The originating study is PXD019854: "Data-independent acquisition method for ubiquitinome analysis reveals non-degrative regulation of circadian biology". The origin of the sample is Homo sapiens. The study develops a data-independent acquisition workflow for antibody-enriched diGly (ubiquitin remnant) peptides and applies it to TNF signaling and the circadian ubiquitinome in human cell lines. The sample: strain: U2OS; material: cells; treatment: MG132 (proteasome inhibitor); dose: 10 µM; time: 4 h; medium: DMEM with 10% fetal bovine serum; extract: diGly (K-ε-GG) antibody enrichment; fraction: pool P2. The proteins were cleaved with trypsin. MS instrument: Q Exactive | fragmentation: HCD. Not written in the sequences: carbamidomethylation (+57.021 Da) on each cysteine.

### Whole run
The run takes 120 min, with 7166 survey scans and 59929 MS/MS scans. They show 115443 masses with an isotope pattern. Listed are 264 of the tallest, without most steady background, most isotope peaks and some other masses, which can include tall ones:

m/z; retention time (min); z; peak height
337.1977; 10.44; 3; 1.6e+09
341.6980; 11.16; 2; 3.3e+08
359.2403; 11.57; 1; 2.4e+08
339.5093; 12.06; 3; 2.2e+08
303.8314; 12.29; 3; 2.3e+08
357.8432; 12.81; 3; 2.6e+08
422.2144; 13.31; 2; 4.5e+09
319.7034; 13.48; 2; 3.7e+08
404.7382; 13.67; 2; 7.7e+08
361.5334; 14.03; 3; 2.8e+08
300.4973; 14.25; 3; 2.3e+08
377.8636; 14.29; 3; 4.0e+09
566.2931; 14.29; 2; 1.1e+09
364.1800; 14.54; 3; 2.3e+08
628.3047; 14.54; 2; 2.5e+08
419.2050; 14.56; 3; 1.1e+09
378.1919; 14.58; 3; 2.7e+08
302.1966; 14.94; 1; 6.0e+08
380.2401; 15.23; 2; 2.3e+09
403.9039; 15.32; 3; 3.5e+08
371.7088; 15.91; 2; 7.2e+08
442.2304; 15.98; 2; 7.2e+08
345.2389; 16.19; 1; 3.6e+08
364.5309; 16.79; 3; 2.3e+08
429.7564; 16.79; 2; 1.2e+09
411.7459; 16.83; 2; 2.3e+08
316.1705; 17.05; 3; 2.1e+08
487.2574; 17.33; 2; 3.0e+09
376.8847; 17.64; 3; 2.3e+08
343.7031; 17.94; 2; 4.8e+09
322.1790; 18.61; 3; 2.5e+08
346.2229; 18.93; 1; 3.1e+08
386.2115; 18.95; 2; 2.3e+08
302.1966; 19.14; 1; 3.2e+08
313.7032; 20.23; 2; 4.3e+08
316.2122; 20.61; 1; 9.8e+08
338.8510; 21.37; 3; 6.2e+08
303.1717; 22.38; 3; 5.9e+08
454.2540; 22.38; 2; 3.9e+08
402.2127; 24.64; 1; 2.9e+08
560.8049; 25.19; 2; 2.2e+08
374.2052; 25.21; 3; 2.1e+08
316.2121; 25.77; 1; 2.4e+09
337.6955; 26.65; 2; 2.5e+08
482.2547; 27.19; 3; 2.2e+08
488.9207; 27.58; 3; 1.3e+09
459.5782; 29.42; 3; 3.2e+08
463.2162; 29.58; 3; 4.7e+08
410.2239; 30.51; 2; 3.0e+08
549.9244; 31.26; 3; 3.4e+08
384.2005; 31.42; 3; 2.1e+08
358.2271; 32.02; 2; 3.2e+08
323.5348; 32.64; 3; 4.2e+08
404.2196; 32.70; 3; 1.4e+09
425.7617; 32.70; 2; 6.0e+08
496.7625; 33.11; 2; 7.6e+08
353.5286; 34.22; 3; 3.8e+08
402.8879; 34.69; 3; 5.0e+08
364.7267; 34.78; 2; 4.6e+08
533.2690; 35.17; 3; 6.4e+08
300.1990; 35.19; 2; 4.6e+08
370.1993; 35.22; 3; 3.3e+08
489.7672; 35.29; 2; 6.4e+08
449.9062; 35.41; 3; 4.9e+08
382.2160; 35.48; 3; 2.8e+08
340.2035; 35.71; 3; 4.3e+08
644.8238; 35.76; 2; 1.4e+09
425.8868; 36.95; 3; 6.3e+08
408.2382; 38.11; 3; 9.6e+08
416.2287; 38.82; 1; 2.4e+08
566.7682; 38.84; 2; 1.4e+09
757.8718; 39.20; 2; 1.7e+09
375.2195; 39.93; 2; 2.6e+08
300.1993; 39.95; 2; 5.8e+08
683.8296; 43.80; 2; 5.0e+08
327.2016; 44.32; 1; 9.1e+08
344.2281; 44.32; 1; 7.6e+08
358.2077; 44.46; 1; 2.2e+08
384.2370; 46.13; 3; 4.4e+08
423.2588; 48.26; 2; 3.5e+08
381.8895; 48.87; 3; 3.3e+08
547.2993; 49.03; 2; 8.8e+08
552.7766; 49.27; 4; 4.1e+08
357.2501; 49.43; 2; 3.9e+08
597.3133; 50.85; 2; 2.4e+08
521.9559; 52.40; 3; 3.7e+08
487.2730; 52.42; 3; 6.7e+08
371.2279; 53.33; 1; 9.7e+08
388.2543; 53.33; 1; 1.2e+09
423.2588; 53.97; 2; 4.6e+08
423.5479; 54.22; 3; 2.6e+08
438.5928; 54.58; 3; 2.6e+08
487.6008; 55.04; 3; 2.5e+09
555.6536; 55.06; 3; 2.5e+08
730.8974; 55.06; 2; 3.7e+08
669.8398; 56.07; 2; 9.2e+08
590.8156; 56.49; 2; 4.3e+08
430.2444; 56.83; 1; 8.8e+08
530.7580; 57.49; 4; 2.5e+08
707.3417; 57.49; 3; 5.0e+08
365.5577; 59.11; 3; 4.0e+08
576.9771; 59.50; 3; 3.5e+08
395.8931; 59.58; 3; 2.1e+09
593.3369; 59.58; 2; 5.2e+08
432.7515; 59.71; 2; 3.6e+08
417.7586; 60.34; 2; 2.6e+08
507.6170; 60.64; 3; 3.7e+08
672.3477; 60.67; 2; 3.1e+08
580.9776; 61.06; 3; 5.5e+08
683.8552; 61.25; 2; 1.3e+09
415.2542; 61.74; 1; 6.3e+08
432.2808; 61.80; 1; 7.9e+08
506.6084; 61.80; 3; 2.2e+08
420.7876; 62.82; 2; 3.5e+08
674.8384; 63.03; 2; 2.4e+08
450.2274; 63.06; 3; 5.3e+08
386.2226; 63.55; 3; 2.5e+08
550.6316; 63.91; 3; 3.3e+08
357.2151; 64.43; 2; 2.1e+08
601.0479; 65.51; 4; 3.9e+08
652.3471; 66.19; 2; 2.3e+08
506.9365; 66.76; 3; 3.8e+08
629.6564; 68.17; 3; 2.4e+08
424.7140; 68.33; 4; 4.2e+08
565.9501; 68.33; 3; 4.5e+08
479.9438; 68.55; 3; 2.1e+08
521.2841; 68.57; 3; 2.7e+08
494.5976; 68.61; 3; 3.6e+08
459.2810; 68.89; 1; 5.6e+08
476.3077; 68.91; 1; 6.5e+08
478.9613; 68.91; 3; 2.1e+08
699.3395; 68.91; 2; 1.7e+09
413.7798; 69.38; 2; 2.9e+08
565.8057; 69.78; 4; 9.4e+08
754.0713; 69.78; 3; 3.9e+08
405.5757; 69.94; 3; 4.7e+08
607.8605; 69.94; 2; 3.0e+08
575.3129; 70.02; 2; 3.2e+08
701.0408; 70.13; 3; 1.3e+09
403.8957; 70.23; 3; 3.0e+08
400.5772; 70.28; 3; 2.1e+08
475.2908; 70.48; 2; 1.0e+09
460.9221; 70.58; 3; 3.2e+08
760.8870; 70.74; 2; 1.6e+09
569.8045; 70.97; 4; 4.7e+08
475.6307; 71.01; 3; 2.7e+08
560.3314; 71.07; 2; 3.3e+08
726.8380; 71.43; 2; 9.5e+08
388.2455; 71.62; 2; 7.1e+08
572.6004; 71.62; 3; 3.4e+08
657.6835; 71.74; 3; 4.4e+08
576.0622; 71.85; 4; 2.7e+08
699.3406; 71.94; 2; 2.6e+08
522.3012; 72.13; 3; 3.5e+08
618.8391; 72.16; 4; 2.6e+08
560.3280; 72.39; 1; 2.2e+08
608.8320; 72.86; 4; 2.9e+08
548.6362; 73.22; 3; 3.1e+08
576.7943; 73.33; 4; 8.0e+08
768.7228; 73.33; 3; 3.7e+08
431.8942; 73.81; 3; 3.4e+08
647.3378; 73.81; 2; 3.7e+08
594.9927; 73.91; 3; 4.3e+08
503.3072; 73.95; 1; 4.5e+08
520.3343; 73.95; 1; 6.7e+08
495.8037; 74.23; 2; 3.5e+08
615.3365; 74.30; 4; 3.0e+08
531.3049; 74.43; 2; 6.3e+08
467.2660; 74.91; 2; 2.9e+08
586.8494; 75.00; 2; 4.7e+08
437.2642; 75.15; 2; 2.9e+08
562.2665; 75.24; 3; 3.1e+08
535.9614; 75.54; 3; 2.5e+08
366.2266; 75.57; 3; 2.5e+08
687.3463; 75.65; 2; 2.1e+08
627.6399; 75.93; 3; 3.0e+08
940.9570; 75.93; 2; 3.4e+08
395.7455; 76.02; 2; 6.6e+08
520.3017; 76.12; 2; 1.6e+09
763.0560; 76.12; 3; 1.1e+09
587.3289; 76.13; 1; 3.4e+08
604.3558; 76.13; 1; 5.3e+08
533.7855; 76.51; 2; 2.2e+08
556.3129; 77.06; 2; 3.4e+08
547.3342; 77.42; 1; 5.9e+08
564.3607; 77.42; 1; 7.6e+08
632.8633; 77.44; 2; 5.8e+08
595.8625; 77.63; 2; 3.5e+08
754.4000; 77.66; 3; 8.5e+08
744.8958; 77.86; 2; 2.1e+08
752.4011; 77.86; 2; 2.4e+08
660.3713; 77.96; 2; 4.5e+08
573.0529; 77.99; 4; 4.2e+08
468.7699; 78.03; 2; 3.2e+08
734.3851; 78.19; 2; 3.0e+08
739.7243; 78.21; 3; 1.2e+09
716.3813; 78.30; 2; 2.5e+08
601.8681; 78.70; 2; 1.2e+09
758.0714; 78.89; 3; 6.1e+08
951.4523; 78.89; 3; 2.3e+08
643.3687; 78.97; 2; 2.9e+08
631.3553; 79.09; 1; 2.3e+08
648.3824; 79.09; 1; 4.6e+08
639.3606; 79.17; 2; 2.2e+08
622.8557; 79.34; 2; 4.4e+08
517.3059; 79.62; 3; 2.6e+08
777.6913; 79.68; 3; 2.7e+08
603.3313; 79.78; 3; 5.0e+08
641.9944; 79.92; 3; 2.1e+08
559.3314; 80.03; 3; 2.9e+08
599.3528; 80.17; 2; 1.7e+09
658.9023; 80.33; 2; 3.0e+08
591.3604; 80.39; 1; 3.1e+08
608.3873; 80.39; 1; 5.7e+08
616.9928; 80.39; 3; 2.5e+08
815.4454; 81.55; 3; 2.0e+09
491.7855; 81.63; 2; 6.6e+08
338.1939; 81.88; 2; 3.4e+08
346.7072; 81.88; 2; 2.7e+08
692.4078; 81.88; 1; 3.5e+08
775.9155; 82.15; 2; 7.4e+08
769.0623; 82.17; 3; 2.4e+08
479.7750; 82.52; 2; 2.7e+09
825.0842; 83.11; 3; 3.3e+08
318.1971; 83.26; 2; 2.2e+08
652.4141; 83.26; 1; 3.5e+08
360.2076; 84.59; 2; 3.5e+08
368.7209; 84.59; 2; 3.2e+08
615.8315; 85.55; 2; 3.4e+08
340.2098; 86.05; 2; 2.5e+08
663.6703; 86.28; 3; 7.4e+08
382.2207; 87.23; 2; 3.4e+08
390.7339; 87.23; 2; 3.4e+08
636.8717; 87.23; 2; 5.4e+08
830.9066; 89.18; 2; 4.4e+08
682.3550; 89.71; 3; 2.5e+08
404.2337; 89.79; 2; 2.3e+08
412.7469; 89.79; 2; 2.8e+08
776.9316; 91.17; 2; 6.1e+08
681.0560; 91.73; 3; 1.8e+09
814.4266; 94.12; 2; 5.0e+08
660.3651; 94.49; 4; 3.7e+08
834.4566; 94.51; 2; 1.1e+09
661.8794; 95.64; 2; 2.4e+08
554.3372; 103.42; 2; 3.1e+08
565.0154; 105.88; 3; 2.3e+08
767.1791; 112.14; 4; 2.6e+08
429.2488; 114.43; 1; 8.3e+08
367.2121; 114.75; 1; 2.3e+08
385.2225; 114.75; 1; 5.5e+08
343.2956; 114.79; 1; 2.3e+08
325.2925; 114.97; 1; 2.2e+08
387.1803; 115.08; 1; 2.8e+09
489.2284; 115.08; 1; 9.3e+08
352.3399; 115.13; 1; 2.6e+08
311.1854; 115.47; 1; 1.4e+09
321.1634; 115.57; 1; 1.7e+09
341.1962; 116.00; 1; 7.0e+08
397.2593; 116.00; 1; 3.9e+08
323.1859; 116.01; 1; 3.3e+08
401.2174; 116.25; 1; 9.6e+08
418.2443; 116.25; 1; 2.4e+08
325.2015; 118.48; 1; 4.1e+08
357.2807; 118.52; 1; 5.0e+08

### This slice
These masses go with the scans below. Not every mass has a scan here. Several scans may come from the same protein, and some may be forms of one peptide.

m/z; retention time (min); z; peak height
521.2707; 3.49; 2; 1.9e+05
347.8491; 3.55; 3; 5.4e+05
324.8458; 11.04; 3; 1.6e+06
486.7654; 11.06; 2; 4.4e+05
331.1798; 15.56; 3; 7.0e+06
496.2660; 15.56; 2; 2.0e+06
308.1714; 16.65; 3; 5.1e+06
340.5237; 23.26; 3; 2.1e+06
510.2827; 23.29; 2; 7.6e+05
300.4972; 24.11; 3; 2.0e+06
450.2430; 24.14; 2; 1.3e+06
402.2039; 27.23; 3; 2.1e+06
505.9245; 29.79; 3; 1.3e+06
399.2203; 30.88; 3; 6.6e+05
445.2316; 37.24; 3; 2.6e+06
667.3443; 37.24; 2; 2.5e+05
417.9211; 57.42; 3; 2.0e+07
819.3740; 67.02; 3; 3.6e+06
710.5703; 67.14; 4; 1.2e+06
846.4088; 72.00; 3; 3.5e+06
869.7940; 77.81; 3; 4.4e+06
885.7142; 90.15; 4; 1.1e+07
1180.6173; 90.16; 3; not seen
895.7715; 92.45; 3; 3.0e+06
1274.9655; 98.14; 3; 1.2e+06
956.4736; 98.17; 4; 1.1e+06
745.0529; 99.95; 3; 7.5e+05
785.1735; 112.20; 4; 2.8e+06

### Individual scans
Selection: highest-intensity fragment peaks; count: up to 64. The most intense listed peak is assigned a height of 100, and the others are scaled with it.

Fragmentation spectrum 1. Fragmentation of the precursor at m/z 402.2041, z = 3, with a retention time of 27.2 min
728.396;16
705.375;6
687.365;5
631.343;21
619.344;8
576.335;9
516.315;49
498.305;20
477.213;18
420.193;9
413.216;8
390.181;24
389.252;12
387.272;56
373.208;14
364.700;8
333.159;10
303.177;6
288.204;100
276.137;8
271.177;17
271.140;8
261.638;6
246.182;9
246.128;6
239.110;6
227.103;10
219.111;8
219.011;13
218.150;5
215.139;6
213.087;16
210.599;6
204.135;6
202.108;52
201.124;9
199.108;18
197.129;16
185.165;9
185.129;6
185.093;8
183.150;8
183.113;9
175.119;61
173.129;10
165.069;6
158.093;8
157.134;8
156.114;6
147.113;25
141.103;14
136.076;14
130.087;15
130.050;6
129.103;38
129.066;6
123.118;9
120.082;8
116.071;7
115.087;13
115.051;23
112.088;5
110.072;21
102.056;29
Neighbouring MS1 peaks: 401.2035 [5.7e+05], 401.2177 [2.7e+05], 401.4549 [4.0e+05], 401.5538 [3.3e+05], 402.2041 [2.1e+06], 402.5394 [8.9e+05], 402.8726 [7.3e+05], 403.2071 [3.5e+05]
Top candidate: M(ox)K(gg)SPDEVLR
Confidence: very high
Annotated peaks:
immonium E 102.06
immonium R-NH3 112.09
y1-NH3 158.09
y1 175.12
int(SP) 185.09
int(PD) 213.09
b3^2 239.11
y2-NH3 271.18
y2 288.20
y6^2 364.70
y3 387.27
b2 390.18
b3-CH4SO 413.22
b3 477.21
y4-H2O 498.31
y4 516.32
y5 631.34
y6 728.40

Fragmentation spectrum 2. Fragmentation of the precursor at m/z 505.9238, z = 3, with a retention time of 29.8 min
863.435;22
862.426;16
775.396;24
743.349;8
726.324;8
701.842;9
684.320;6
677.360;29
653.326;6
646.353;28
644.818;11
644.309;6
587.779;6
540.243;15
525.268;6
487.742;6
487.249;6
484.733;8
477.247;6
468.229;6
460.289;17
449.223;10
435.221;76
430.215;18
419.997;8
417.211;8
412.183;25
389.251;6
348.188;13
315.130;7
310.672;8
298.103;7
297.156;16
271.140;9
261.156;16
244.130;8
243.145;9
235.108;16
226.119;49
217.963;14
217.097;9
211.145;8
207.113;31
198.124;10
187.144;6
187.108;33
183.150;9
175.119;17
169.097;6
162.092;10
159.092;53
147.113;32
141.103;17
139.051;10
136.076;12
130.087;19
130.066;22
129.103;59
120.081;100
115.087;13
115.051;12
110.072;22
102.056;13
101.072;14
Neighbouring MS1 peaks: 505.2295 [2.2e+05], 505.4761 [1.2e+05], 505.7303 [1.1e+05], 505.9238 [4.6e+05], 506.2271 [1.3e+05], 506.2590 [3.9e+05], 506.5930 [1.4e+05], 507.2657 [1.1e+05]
Top candidate: IPQADQWK(gg)SSNK
Confidence: very high
Annotated peaks:
immonium Q 101.07
y1-H2O 129.10
y1-NH3 130.09
y1 147.11
immonium W 159.09
a2 183.15
b2 211.15
y2-H2O 243.15
y2-NH3 244.13
y2 261.16
int(PQA) 297.16
int(QAD) 315.13
y3 348.19
int(PQAD) 412.18
y4-H2O 417.21
y4 435.22
y11^3 468.23
y7-H2O^2 487.25
y7-NH3^2 487.74
b5 525.27
int(PQADQ) 540.24
y10-H2O^2 644.31
b6 653.33
y5 677.36
y11^2 701.84
int(PQADQW) 726.32
y6 863.44

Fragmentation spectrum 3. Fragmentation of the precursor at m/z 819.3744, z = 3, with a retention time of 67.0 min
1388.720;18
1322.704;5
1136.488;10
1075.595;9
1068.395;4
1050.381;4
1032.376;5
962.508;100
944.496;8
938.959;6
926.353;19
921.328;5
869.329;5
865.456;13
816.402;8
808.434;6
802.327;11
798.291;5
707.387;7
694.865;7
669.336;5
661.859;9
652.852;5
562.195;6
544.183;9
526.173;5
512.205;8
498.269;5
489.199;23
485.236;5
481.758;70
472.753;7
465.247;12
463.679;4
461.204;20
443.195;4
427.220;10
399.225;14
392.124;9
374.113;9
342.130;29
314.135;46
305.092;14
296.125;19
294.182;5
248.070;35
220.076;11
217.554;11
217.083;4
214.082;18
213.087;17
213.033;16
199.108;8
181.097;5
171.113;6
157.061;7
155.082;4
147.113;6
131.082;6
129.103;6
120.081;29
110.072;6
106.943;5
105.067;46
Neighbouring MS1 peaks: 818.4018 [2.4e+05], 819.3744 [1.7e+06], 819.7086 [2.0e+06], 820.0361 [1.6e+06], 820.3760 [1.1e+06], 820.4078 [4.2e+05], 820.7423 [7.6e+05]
Top candidate: SCGSSTPDEFPTDIPGTK(gg)GNFK
Confidence: very high
Annotated peaks:
immonium F 120.08
y1-H2O 129.10
y1 147.11
int(PG) 155.08
int(TP-CO) 171.11
int(TP-H2O) 181.10
int(TP) 199.11
int(PD) 213.09
int(TD) 217.08
a2 220.08
b2 248.07
y2 294.18
int(TPD-H2O) 296.13
b3 305.09
int(TPD) 314.14
int(PDE) 342.13
b4-H2O 374.11
b4 392.12
int(PTDI) 427.22
int(FPTD) 461.20
y4 465.25
y8-H2O^2 472.75
y8^2 481.76
int(PDEF) 489.20
int(PGTK(gg)) 498.27
b6-H2O 562.20
int(PGTK(gg)GN) 669.34
y12^2 694.87
y5 707.39
y6 808.43
y7 865.46
b9 921.33
y16^2 938.96
y8-H2O 944.50
y8 962.51
b10-H2O 1050.38
b10 1068.40
y9 1075.60
y12 1388.72

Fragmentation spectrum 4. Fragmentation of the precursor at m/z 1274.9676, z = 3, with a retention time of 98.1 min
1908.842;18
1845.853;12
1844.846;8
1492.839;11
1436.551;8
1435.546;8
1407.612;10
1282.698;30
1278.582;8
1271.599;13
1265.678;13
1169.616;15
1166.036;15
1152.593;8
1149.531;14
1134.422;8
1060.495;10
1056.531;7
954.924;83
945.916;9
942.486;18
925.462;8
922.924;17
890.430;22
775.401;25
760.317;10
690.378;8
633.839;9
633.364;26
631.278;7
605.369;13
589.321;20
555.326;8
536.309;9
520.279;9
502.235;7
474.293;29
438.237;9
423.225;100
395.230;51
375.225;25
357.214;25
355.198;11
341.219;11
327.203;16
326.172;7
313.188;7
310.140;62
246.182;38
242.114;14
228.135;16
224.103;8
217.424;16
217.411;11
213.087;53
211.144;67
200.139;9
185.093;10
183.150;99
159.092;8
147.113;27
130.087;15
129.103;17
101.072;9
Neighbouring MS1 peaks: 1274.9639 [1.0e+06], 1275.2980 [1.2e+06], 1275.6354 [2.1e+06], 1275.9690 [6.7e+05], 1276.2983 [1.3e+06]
Top candidate: IAQK(gg)CNINLLPLPDPIPSGLM(ox)EECVDWDVEVK
Confidence: very high
Annotated peaks:
immonium Q 101.07
y1-H2O 129.10
y1-NH3 130.09
y1 147.11
immonium W 159.09
int(LP-CO) 183.15
int(PS) 185.09
int(NI-CO) 200.14
int(LP) 211.14
int(PD) 213.09
int(PSG-H2O) 224.10
int(NI) 228.14
int(PSG) 242.11
y2 246.18
int(PDP) 310.14
b3 313.19
int(LPD) 326.17
int(INL) 341.22
int(IPSG) 355.20
y3-H2O 357.21
y3 375.23
int(PIPS) 395.23
int(PLPD) 423.23
y4 474.29
int(PSGLM(ox)) 502.24
int(PLPDP) 520.28
b4 555.33
y5 589.32
y10-NH3^2 631.28
int(PLPDPI) 633.36
b11^2 690.38
y6 775.40
y7 890.43
y16-CH4SO^2 922.92
b7-NH3 925.46
b7 942.49
y16-H2O^2 945.92
y16^2 954.92
b8 1056.53
y9 1149.53
b9-NH3 1152.59
y20^2 1166.04
b9 1169.62
b10-NH3 1265.68
y10 1278.58
b10 1282.70
y11 1407.61
b12 1492.84
y16-CH4SO 1844.85
y16-CH4SO+i 1845.85
y16 1908.84

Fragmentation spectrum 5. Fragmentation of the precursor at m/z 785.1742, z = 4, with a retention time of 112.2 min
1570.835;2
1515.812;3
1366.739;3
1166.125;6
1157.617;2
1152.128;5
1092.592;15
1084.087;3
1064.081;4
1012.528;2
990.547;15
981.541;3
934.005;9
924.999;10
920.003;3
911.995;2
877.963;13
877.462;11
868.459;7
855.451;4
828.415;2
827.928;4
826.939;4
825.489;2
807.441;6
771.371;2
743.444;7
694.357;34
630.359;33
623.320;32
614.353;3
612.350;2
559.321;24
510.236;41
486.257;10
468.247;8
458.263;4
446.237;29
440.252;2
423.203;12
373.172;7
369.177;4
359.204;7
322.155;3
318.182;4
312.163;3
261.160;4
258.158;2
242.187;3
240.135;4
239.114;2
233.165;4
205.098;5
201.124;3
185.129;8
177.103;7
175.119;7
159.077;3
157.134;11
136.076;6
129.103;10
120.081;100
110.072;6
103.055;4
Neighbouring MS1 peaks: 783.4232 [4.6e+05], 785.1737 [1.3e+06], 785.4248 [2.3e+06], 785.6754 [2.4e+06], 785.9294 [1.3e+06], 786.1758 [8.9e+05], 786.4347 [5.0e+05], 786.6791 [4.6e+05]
Top candidate: GTVDLKPETAYNLIHTILFGFLALSTM(ox)R
Confidence: very high
Annotated peaks:
immonium H 110.07
immonium F 120.08
immonium Y 136.08
int(LA-CO) 157.13
b2 159.08
y1 175.12
int(FG-CO) 177.10
int(LA) 185.13
int(TV) 201.12
int(FG) 205.10
int(LF-CO) 233.17
int(HT) 239.11
b3-H2O 240.14
int(LK) 242.19
y2-CH4SO 258.16
int(LF) 261.16
y5^2 312.16
int(LFG) 318.18
y2 322.16
y3-CH4SO 359.20
b4 373.17
y3 423.20
y4-CH4SO 446.24
a5 458.26
b5-H2O 468.25
b5 486.26
y4 510.24
y5-CH4SO 559.32
b6 614.35
y5 623.32
y6-CH4SO 630.36
y6 694.36
y7-CH4SO 743.44
y7 807.44
b15^2 826.94
b16-H2O^2 868.46
b16^2 877.46
b16^2+i 877.96
b17-H2O^2 925.00
b17^2 934.01
b18-H2O^2 981.54
b18^2 990.55
b10 1012.53
b19^2 1064.08
b20-NH3^2 1084.09
b20^2 1092.59
b21-NH3^2 1157.62
b21^2 1166.13
b14 1515.81

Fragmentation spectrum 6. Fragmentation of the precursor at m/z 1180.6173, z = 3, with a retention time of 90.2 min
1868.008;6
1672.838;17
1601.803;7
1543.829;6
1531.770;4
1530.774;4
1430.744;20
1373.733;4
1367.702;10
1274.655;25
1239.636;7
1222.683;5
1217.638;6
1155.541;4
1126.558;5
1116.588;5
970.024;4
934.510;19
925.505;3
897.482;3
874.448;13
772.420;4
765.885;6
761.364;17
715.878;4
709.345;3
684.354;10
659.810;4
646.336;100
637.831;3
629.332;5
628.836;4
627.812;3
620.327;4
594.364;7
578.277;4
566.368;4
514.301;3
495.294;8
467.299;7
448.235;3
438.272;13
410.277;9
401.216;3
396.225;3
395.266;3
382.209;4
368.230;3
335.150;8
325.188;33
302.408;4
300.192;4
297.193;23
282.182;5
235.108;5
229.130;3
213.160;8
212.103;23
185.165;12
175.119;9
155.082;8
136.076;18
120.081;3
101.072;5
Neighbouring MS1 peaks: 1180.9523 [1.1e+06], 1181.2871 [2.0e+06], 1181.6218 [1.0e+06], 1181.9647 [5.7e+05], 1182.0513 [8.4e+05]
Top candidate: IVSLFAEHNDLQYAAPGGLIGVGTK(gg)IDPTLCR
Confidence: very high
Annotated peaks:
immonium Q 101.07
immonium F 120.08
immonium Y 136.08
int(PG) 155.08
y1 175.12
a2 185.17
int(PGG) 212.10
b2 213.16
int(YA) 235.11
b3-H2O 282.18
b3 300.19
int(PGGL) 325.19
y2 335.15
b4-H2O 395.27
int(GTK(gg)) 401.22
int(PGGLI) 438.27
y3 448.24
int(PGGLIG) 495.29
int(GTK(gg)I) 514.30
b11^2 620.33
y10^2 637.83
y5 646.34
b12^2 684.35
y12^2 715.88
y6 761.36
b13^2 765.89
y13^2 772.42
y7 874.45
b8 897.48
y17-H2O^2 925.51
y17^2 934.51
y18^2 970.02
y8 1116.59
b10 1126.56
y9 1217.64
b11 1239.64
y10 1274.66
b12 1367.70
y11 1373.73
y12 1430.74
b13 1530.77
b13+i 1531.77
y13 1543.83
b14 1601.80
b15 1672.84
y17 1868.01

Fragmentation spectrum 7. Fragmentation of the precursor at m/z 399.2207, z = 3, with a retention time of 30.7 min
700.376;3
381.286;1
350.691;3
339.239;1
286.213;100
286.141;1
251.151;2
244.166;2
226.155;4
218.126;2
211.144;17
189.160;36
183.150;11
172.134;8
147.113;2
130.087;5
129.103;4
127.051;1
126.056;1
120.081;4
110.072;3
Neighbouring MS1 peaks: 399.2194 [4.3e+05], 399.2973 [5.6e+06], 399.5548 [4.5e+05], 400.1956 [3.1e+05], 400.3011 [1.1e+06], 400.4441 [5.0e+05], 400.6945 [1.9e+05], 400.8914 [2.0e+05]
Top candidate: GDILPPEK(gg)GR
Confidence: low
Annotated peaks:
b3 286.14
y5^2 350.69
y5 700.38

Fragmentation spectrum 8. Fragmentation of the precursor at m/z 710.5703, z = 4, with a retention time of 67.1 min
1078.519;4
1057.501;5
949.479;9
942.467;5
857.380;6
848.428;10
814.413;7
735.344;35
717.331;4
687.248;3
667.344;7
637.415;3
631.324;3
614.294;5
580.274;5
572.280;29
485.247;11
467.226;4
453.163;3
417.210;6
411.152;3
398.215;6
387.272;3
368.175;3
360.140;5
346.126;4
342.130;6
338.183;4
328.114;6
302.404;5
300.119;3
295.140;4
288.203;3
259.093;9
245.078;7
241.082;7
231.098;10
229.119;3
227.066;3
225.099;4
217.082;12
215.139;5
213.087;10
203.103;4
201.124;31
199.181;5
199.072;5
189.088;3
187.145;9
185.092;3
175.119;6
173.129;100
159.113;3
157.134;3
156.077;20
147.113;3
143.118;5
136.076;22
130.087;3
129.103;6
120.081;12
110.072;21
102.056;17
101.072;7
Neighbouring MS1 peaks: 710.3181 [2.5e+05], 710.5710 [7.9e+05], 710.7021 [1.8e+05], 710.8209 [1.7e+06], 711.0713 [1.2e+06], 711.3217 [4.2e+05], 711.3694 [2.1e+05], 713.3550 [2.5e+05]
Top candidate: SLLSHEFQDETDTEEETLYSSK(gg)H
Confidence: very high
Annotated peaks:
immonium Q 101.07
immonium E 102.06
immonium H 110.07
immonium F 120.08
immonium Y 136.08
y1 156.08
a2 173.13
int(TL-CO) 187.15
int(TD-CO) 189.09
int(TD-H2O) 199.07
b2 201.12
int(ET-CO) 203.10
int(ET-H2O) 213.09
int(TL) 215.14
int(TD) 217.08
int(SH) 225.10
int(DE-H2O) 227.07
int(ET) 231.10
int(EE-H2O) 241.08
int(DE) 245.08
int(EE) 259.09
int(DET-H2O) 328.11
int(LSH) 338.18
int(TEE-H2O) 342.13
int(DET) 346.13
int(TEE) 360.14
y5^2 368.18
y2 398.22
int(SSK(gg)) 417.21
int(LSHE) 467.23
y3 485.25
y4 572.28
int(YSSK(gg)) 580.27
b6 667.34
y5-H2O 717.33
y5 735.34
b7 814.41
y6 848.43
b8 942.47
y7 949.48
b9 1057.50
y8 1078.52

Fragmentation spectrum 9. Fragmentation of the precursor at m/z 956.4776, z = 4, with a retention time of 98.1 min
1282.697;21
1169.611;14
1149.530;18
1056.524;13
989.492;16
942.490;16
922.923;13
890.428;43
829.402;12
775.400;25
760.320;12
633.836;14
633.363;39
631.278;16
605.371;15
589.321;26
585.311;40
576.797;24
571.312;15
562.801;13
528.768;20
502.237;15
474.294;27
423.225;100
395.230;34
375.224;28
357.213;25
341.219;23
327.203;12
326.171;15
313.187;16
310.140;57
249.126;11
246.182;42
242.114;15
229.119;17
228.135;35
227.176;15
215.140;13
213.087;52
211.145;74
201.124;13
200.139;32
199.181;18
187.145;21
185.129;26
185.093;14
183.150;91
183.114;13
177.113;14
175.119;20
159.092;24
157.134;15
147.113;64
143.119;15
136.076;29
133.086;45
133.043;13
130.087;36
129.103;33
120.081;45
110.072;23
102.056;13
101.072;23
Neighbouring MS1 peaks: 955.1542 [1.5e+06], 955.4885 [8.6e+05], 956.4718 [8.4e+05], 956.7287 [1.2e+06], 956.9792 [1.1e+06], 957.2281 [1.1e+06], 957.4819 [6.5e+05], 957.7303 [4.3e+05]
Same neutral mass as scan 4, in a different charge state and at about the same time. The peaks in common include scan 4's y1, y2, y3, y4, y5, y6, y7 and y9.
Top candidate: IAQK(gg)CNINLLPLPDPIPSGLM(ox)EECVDWDVEVK
Confidence: very high
Annotated peaks:
immonium Q 101.07
immonium E 102.06
y1-H2O 129.10
y1-NH3 130.09
immonium C(cam) 133.04
y1 147.11
a2 157.13
immonium W 159.09
b2 185.13
int(PSG) 242.11
y2 246.18
int(PDP) 310.14
b3 313.19
int(LPD) 326.17
int(INL) 341.22
y3-H2O 357.21
y3 375.22
int(PIPS) 395.23
int(PLPD) 423.23
y4 474.29
int(PSGLM(ox)) 502.24
b8^2 528.77
y5-H2O 571.31
b9-NH3^2 576.80
b9^2 585.31
y5 589.32
y10-NH3^2 631.28
int(PLPDPI) 633.36
y6 775.40
b6 829.40
y7 890.43
b7 942.49
y8 989.49
b8 1056.52
y9 1149.53
b9 1169.61
b10 1282.70

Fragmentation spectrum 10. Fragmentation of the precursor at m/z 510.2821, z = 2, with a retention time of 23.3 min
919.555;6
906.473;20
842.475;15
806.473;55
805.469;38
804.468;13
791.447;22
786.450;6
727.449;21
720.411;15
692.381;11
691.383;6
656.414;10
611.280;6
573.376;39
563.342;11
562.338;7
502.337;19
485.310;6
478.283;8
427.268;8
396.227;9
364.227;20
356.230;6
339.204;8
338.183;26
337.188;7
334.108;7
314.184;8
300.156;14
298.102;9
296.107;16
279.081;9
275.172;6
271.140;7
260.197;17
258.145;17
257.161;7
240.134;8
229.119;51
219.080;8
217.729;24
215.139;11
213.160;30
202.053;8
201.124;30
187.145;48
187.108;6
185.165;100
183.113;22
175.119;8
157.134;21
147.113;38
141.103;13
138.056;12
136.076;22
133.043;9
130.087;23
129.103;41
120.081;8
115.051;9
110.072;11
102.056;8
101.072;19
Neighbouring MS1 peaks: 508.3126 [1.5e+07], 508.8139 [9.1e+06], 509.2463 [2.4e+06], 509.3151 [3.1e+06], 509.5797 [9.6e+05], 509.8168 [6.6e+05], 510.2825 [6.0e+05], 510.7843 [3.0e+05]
Top candidate: LDAM(ox)AK(gg)LK
Confidence: very high
Annotated peaks:
y1-H2O 129.10
y1-NH3 130.09
y1 147.11
a2 201.12
b2 229.12
y2 260.20
b3 300.16
int(DAM(ox)) 334.11
y6-CH4SO^2 364.23
y6^2 396.23
int(AK(gg)L) 427.27
precursor-CH4SO^2 478.28
y3-NH3 485.31
y3 502.34
y4 573.38
y5-CH4SO 656.41
y5 720.41
y6-CH4SO 727.45
y6 791.45
y7-CH4SO 842.48
y7 906.47

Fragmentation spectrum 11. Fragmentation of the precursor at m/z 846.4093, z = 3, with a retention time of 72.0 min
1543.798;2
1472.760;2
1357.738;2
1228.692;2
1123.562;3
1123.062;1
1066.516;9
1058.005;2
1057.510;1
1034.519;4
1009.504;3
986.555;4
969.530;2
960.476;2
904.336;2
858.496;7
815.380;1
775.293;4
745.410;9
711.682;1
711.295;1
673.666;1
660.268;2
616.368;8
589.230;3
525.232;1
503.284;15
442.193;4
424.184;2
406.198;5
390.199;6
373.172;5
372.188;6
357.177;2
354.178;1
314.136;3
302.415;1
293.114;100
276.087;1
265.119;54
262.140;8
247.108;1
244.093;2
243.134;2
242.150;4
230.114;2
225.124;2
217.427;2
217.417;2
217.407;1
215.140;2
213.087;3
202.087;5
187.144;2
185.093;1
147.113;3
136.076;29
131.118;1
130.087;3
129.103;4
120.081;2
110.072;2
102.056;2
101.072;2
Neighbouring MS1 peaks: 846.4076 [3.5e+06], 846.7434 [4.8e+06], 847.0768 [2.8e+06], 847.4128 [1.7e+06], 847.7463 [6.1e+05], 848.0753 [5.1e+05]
Top candidate: YEIPDTQM(ox)ADEK(gg)QLEILQDK
Confidence: very high
Annotated peaks:
immonium Q 101.07
immonium E 102.06
y1-H2O 129.10
y1-NH3 130.09
immonium Y 136.08
y1 147.11
int(PD-CO) 185.09
int(PD) 213.09
int(EI-CO) 215.14
int(EI-H2O) 225.12
int(TQ) 230.11
int(QL) 242.15
int(EI) 243.13
int(QD) 244.09
y2 262.14
a2 265.12
b2 293.11
int(PDT) 314.14
int(LQD) 357.18
y3-H2O 372.19
y3-NH3 373.17
y3 390.20
b3 406.20
int(PDTQ) 442.19
y4 503.28
int(PDTQM(ox)) 589.23
y5 616.37
int(PDTQM(ox)A) 660.27
y6 745.41
y7 858.50
y15^2 960.48
y8-NH3 969.53
y8 986.56
y17-CH4SO^2 1034.52
y17-H2O^2 1057.51
y17-NH3^2 1058.01
y17^2 1066.52
y18^2 1123.06
y18^2+i 1123.56
y9 1228.69
y10 1357.74
y11 1472.76
y12 1543.80

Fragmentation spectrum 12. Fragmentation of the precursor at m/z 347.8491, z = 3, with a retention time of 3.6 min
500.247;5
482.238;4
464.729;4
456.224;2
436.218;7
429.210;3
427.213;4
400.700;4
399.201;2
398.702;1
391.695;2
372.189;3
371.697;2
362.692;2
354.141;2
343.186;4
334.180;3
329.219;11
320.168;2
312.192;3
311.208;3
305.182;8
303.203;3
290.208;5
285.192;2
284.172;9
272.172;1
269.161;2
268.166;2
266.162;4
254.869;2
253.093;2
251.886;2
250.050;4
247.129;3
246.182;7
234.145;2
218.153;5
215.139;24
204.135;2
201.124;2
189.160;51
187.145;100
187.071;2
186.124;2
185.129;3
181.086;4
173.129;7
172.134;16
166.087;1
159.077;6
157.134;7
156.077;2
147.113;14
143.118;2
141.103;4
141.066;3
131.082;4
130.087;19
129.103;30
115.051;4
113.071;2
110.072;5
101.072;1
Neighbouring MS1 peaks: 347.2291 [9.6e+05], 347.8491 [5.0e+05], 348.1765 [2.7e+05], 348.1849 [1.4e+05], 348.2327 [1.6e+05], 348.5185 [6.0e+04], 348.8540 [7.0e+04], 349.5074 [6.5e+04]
Top candidate: LADK(gg)TDHK
Confidence: very high
Annotated peaks:
immonium H 110.07
y1-H2O 129.10
y1-NH3 130.09
y1 147.11
a2 157.13
b2 185.13
y2-H2O 266.16
y2 284.17
y5-H2O^2 362.69
y5^2 371.70
y3 399.20
y6^2 429.21
y7^2 464.73
y4-H2O 482.24
y4 500.25

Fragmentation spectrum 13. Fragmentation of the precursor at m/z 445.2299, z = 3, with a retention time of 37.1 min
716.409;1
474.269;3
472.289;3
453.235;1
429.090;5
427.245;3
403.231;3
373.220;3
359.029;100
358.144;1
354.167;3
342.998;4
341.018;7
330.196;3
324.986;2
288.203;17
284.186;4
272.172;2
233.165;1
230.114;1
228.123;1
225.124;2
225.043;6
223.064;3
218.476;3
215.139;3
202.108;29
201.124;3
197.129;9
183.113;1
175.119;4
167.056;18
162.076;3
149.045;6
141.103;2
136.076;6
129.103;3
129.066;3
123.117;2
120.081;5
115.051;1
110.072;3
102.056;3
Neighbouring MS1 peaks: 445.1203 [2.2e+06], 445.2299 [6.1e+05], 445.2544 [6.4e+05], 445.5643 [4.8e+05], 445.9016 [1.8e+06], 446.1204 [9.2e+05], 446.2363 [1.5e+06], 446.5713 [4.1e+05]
Top candidate: EIEVM(ox)K(gg)ADIR
Confidence: high
Annotated peaks:
a1 102.06
y1 175.12
a2 215.14
b2-H2O 225.12
y2 288.20
b3-H2O 354.17
y3 403.23
b4-H2O 453.24
y4 474.27
y5 716.41

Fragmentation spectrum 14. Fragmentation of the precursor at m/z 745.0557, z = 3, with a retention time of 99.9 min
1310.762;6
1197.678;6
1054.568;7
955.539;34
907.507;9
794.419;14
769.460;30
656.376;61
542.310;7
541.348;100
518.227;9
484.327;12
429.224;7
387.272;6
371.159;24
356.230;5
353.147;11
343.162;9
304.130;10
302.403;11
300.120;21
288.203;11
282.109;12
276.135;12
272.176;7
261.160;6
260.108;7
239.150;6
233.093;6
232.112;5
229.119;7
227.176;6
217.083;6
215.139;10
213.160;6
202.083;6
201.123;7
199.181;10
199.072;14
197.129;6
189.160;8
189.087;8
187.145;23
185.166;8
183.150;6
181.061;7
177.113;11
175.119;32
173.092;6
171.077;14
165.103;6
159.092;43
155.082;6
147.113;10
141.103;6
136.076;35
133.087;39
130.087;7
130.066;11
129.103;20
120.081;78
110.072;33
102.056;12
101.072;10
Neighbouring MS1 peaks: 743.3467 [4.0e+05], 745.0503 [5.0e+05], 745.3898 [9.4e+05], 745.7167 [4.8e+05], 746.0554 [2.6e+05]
Top candidate: ESTAFQCVLK(gg)WLDGPVIR
Confidence: very high
Annotated peaks:
immonium Q 101.07
a1 102.06
immonium F 120.08
int(GP) 155.08
immonium W 159.09
int(TA) 173.09
y1 175.12
int(VL-CO) 185.17
a2 189.09
int(PV) 197.13
b2-H2O 199.07
int(LD-CO) 201.12
int(VL) 213.16
b2 217.08
int(LD) 229.12
int(CV-CO) 232.11
int(CV) 260.11
int(FQ) 276.14
y2 288.20
b3-H2O 300.12
int(LK(gg)) 356.23
b4-H2O 371.16
y3 387.27
int(K(gg)W) 429.22
y4 484.33
b5-H2O 518.23
y5 541.35
int(LK(gg)W) 542.31
y6 656.38
y7 769.46
y8 955.54
y9 1197.68
y10 1310.76

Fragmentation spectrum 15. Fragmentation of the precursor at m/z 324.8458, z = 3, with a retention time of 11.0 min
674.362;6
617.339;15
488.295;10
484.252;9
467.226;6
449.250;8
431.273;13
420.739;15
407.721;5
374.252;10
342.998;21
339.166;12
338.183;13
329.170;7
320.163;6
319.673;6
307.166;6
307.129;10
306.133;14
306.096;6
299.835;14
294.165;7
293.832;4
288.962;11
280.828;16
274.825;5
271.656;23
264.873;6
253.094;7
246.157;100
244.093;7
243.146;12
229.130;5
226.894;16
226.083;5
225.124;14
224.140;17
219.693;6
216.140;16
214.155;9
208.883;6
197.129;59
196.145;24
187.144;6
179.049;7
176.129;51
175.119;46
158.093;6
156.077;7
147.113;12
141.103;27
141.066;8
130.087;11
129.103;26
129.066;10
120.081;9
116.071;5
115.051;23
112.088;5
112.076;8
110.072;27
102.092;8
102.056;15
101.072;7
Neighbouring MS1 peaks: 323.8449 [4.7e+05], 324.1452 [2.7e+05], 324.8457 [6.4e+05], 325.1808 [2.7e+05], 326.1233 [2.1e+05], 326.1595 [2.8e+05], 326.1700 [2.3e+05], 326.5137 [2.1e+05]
Top candidate: QLNEK(gg)AR
Confidence: high
Annotated peaks:
a1 101.07
immonium E 102.06
immonium R-NH3 112.09
y1-NH3 158.09
y1 175.12
a2 214.16
b2-H2O 224.14
b2-NH3 225.12
y2-NH3 229.13
y2 246.16
b3-H2O 338.18
b3-NH3 339.17
b4-H2O 467.23
y3 488.30
y4 617.34

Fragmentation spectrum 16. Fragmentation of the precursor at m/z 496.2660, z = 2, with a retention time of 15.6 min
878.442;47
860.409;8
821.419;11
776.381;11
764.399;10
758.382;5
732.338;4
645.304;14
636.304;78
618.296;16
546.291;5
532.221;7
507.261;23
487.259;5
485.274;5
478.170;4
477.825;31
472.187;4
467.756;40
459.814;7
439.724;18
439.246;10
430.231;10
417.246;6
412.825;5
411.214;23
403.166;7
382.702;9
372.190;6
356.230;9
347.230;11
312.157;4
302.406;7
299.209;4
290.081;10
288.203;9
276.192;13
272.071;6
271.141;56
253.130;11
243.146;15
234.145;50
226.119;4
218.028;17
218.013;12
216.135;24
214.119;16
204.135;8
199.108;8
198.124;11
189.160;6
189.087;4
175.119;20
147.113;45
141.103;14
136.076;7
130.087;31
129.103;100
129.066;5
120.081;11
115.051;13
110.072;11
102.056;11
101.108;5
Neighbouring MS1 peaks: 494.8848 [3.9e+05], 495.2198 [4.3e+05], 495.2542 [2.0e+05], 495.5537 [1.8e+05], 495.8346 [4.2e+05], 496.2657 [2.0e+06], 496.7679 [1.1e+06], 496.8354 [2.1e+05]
Top candidate: IK(gg)ECLSK
Confidence: high
Annotated peaks:
immonium K 101.11
immonium E 102.06
y1-H2O 129.10
y1-NH3 130.09
y1 147.11
y2-H2O 216.14
y2 234.15
y3 347.23
b2 356.23
int(ECL) 403.17
y6^2 439.72
b3 485.27
precursor-H2O^2 487.26
y4 507.26
int(K(gg)EC) 532.22
y5-H2O 618.30
y5 636.30
b4 645.30
b5 758.38
y6 878.44

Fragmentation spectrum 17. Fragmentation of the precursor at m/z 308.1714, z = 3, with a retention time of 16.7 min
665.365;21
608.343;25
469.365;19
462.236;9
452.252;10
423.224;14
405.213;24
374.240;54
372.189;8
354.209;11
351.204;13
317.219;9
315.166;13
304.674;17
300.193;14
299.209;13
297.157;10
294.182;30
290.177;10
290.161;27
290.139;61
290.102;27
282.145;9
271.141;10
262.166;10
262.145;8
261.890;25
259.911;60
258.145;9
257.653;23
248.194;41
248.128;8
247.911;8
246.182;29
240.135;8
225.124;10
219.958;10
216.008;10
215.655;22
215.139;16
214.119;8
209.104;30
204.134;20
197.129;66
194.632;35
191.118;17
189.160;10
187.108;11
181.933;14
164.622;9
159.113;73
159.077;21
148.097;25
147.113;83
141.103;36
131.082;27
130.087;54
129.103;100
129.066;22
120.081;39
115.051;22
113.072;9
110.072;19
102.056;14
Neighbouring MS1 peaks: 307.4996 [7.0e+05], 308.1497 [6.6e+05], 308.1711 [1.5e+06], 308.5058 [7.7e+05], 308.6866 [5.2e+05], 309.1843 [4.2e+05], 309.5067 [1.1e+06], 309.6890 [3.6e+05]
Top candidate: KEGLSFNK
Confidence: low
Other contenders: KEFKENK, very low; KENLAYGK, very low
The fragments do not clearly separate these candidates.
Annotated peaks (top candidate):
immonium E 102.06
immonium F 120.08
y1-H2O 129.10
y1-NH3 130.09
y2^2 131.08
y1 147.11
b2-H2O 240.14
b2 258.15
b3-H2O 297.16
y5^2 304.67
b3 315.17
int(GLSF) 405.21
int(LSFN) 462.24
y5 608.34
y6 665.37

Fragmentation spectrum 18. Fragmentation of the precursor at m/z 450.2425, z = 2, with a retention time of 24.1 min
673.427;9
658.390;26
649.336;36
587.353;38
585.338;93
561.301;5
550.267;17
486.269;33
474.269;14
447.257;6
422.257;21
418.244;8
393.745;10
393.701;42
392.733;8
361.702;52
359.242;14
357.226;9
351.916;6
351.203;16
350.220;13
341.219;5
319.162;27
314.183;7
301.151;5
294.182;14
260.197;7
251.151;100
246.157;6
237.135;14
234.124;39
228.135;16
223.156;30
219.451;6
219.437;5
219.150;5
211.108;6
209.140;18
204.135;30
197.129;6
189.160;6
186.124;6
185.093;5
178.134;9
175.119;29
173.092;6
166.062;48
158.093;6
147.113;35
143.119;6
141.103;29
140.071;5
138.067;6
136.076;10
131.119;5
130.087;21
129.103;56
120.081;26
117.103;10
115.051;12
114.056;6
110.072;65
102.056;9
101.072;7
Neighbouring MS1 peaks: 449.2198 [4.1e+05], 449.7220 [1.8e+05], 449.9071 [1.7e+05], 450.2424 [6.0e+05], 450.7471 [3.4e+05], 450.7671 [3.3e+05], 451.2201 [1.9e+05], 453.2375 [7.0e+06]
Top candidate: LHVEVM(ox)R
Confidence: very high
Annotated peaks:
immonium E 102.06
immonium H 110.07
y1-NH3 158.09
y1 175.12
a2 223.16
b2 251.15
b3 350.22
y3-CH4SO 357.23
y6-CH4SO^2 361.70
y6^2 393.70
precursor-CH4SO^2 418.24
y4-CH4SO 486.27
y4 550.27
y5-CH4SO 585.34
y5 649.34

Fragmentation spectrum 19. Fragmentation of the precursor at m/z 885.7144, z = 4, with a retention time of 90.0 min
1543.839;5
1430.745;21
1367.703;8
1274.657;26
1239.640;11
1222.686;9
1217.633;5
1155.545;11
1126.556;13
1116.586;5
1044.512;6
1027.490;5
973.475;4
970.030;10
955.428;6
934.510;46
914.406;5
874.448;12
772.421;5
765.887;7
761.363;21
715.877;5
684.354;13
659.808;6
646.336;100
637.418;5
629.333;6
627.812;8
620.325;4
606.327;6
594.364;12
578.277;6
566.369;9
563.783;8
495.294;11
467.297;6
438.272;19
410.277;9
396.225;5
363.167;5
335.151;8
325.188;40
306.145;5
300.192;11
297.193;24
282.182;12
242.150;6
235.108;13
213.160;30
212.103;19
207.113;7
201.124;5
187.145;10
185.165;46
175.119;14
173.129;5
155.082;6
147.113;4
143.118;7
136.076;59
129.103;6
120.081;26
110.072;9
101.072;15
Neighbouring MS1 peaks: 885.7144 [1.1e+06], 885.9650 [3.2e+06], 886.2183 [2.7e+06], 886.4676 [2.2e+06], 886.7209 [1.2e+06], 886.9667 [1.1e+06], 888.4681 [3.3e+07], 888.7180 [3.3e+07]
The same neutral mass as scan 6, at another charge and at about the same time. The peaks in common include scan 6's y9, y10, y12, y12^2, y13, y13^2, y17^2 and y18^2.
Top candidate: IVSLFAEHNDLQYAAPGGLIGVGTK(gg)IDPTLCR
Confidence: very high
Annotated peaks:
immonium Q 101.07
immonium H 110.07
immonium F 120.08
immonium Y 136.08
int(PG) 155.08
int(SL-CO) 173.13
y1 175.12
a2 185.17
int(SL) 201.12
int(YA-CO) 207.11
int(PGG) 212.10
b2 213.16
int(YA) 235.11
int(LQ) 242.15
b3-H2O 282.18
b3 300.19
int(YAA) 306.15
int(PGGL) 325.19
y2 335.15
int(QYA) 363.17
int(PGGLI) 438.27
int(PGGLIG) 495.29
b10^2 563.78
b11^2 620.33
y5 646.34
b12^2 684.35
y12^2 715.88
y6 761.36
b13^2 765.89
y13^2 772.42
y7 874.45
y17^2 934.51
y18^2 970.03
y8 1116.59
b10 1126.56
y9 1217.63
b11 1239.64
y10 1274.66
b12 1367.70
y12 1430.75
y13 1543.84

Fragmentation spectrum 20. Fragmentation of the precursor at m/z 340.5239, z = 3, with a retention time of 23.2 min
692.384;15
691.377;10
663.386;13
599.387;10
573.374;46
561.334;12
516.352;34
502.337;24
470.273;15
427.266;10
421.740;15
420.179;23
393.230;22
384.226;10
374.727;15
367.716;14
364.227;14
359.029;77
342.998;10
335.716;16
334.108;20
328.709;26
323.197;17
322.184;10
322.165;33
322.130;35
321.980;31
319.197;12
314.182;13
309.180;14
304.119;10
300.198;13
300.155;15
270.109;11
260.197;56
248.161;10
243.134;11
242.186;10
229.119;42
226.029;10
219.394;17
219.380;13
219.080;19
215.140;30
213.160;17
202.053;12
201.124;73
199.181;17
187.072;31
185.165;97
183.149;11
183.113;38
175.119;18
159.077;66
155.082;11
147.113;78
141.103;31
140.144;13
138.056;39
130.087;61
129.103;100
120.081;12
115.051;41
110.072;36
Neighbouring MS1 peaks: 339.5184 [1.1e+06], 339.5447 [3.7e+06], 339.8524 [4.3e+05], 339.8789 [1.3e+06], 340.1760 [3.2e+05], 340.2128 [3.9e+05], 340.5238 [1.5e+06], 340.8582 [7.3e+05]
The same neutral mass as scan 10, at another charge and at about the same time. Recurring here: that scan's b2, b3, y1, y2, y3 and y4.
Top candidate: LDAM(ox)AK(gg)LK
Confidence: very high
Annotated peaks:
y1-H2O 129.10
y1-NH3 130.09
y1 147.11
a2 201.12
b2 229.12
y2-H2O 242.19
y2 260.20
b3 300.16
int(DAM(ox)) 334.11
int(AK(gg)L) 427.27
y3 502.34
y4 573.37

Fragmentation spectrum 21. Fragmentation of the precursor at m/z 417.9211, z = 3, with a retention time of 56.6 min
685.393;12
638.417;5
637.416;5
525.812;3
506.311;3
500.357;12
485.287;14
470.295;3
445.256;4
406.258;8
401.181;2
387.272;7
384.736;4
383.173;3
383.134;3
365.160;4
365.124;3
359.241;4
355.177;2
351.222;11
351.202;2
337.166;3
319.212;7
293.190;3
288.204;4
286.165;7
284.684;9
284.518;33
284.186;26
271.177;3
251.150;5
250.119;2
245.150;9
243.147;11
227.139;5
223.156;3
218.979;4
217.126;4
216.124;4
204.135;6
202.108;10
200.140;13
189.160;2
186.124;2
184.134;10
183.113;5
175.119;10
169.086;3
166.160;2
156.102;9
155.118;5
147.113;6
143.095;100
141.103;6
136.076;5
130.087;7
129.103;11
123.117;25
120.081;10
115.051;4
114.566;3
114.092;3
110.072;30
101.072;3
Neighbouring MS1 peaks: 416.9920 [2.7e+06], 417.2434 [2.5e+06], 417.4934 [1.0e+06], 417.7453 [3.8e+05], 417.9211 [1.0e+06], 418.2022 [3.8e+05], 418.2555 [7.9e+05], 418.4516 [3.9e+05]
Top candidate: unidentified

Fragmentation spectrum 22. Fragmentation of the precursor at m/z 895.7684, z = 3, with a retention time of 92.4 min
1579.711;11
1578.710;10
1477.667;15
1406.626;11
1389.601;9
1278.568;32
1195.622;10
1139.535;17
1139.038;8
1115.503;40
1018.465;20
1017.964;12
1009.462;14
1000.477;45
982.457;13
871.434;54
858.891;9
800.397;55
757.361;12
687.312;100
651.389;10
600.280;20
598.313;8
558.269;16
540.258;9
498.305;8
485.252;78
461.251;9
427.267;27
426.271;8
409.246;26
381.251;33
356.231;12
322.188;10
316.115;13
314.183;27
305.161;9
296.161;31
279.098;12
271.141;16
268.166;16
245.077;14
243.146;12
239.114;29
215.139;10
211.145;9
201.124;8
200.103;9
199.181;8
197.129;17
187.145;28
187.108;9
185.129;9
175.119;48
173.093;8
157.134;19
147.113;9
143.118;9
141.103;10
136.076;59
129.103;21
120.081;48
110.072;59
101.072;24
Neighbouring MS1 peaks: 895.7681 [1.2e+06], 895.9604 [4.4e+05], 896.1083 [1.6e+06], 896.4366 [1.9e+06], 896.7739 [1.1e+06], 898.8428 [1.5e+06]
Top candidate: (pyro)-QLALK(gg)AFTHTAQYDEAISDYFR
Confidence: very high
Annotated peaks:
immonium Q 101.07
immonium H 110.07
immonium F 120.08
immonium Y 136.08
int(LA-CO) 157.13
int(TA) 173.09
y1 175.12
int(LA) 185.13
a2 197.13
int(AQ) 200.10
int(IS) 201.12
int(TH) 239.11
int(DE) 245.08
a3 268.17
int(YD) 279.10
b3 296.16
y2-NH3 305.16
int(K(gg)A) 314.18
int(DEA) 316.12
y2 322.19
int(LK(gg)) 356.23
a4 381.25
b4 409.25
int(ALK(gg)) 427.27
int(K(gg)AF) 461.25
y3 485.25
int(ALK(gg)A) 498.31
y4 600.28
b5 651.39
y5 687.31
y6 800.40
y7 871.43
y16^2 982.46
y8 1000.48
y17-NH3^2 1009.46
y17^2 1017.96
y17^2+i 1018.47
y9 1115.50
y18^2 1139.04
y18^2+i 1139.54
y10 1278.57
y11-NH3 1389.60
y11 1406.63
y12 1477.67
y13 1578.71
y13+i 1579.71

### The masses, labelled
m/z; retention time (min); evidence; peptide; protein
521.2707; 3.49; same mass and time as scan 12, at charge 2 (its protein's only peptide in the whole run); LADK(gg)TDHK; RWDD4 (rests on one peptide)
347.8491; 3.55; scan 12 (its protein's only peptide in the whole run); LADK(gg)TDHK; RWDD4 (rests on one peptide)
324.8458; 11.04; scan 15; QLNEK(gg)AR; PLEKHG3
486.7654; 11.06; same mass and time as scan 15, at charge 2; QLNEK(gg)AR; PLEKHG3
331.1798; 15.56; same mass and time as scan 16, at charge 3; IK(gg)ECLSK; RHOBTB1
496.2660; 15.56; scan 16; IK(gg)ECLSK; RHOBTB1
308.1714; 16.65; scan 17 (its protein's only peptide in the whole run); KEGLSFNK (uncertain); MOXD1, if the peptide is right (rests on one peptide)
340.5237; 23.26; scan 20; LDAM(ox)AK(gg)LK; DDX20
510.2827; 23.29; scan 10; LDAM(ox)AK(gg)LK; DDX20
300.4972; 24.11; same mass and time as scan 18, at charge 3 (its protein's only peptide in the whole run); LHVEVM(ox)R; KIF13A (or a close relative) (rests on one peptide)
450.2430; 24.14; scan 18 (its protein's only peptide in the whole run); LHVEVM(ox)R; KIF13A (or a close relative) (rests on one peptide)
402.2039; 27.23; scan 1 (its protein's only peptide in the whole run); M(ox)K(gg)SPDEVLR; PHLDA2 (rests on one peptide)
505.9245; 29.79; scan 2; IPQADQWK(gg)SSNK; RHOBTB1
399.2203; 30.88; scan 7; GDILPPEK(gg)GR (uncertain); RHOBTB1, if the peptide is right
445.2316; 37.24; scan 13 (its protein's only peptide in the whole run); EIEVM(ox)K(gg)ADIR; CUTC (rests on one peptide)
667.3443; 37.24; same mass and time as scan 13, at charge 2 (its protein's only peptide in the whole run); EIEVM(ox)K(gg)ADIR; CUTC (rests on one peptide)
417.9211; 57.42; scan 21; unknown; -
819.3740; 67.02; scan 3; SCGSSTPDEFPTDIPGTK(gg)GNFK; EIF2S3
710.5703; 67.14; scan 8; SLLSHEFQDETDTEEETLYSSK(gg)H; CPD
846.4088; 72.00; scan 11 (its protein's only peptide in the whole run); YEIPDTQM(ox)ADEK(gg)QLEILQDK; ASIC1 (rests on one peptide)
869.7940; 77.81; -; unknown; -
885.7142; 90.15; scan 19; IVSLFAEHNDLQYAAPGGLIGVGTK(gg)IDPTLCR; EIF2S3 (or a close relative)
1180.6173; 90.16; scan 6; IVSLFAEHNDLQYAAPGGLIGVGTK(gg)IDPTLCR; EIF2S3 (or a close relative)
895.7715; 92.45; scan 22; (pyro)-QLALK(gg)AFTHTAQYDEAISDYFR; ATIC
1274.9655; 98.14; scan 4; IAQK(gg)CNINLLPLPDPIPSGLM(ox)EECVDWDVEVK; DDX20
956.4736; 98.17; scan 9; IAQK(gg)CNINLLPLPDPIPSGLM(ox)EECVDWDVEVK; DDX20
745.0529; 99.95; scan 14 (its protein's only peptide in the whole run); ESTAFQCVLK(gg)WLDGPVIR; NPHP4 (rests on one peptide)
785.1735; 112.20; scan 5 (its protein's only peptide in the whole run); GTVDLKPETAYNLIHTILFGFLALSTM(ox)R; DPY19L3 (rests on one peptide)

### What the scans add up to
- Scans 2 and 16: 2 peptides of Rho-related BTB domain-containing protein 1 (RHOBTB1, O94844). These scans cover residues 340-351 and 475-481 of its 696 residues. Scan 7 may belong here too.
- Scans 3, 6 and 19: 2 peptides of Eukaryotic translation initiation factor 2 subunit 3 (EIF2S3, P41091). These scans cover residues 104-125 and 318-349 of its 472 residues. 1 of the peptides could also come from a close relative.
- Scans 4, 9, 10 and 20: 2 peptides of Probable ATP-dependent RNA helicase DDX20 (DDX20, Q9UHI6). These scans cover residues 349-356 and 425-456 of its 824 residues.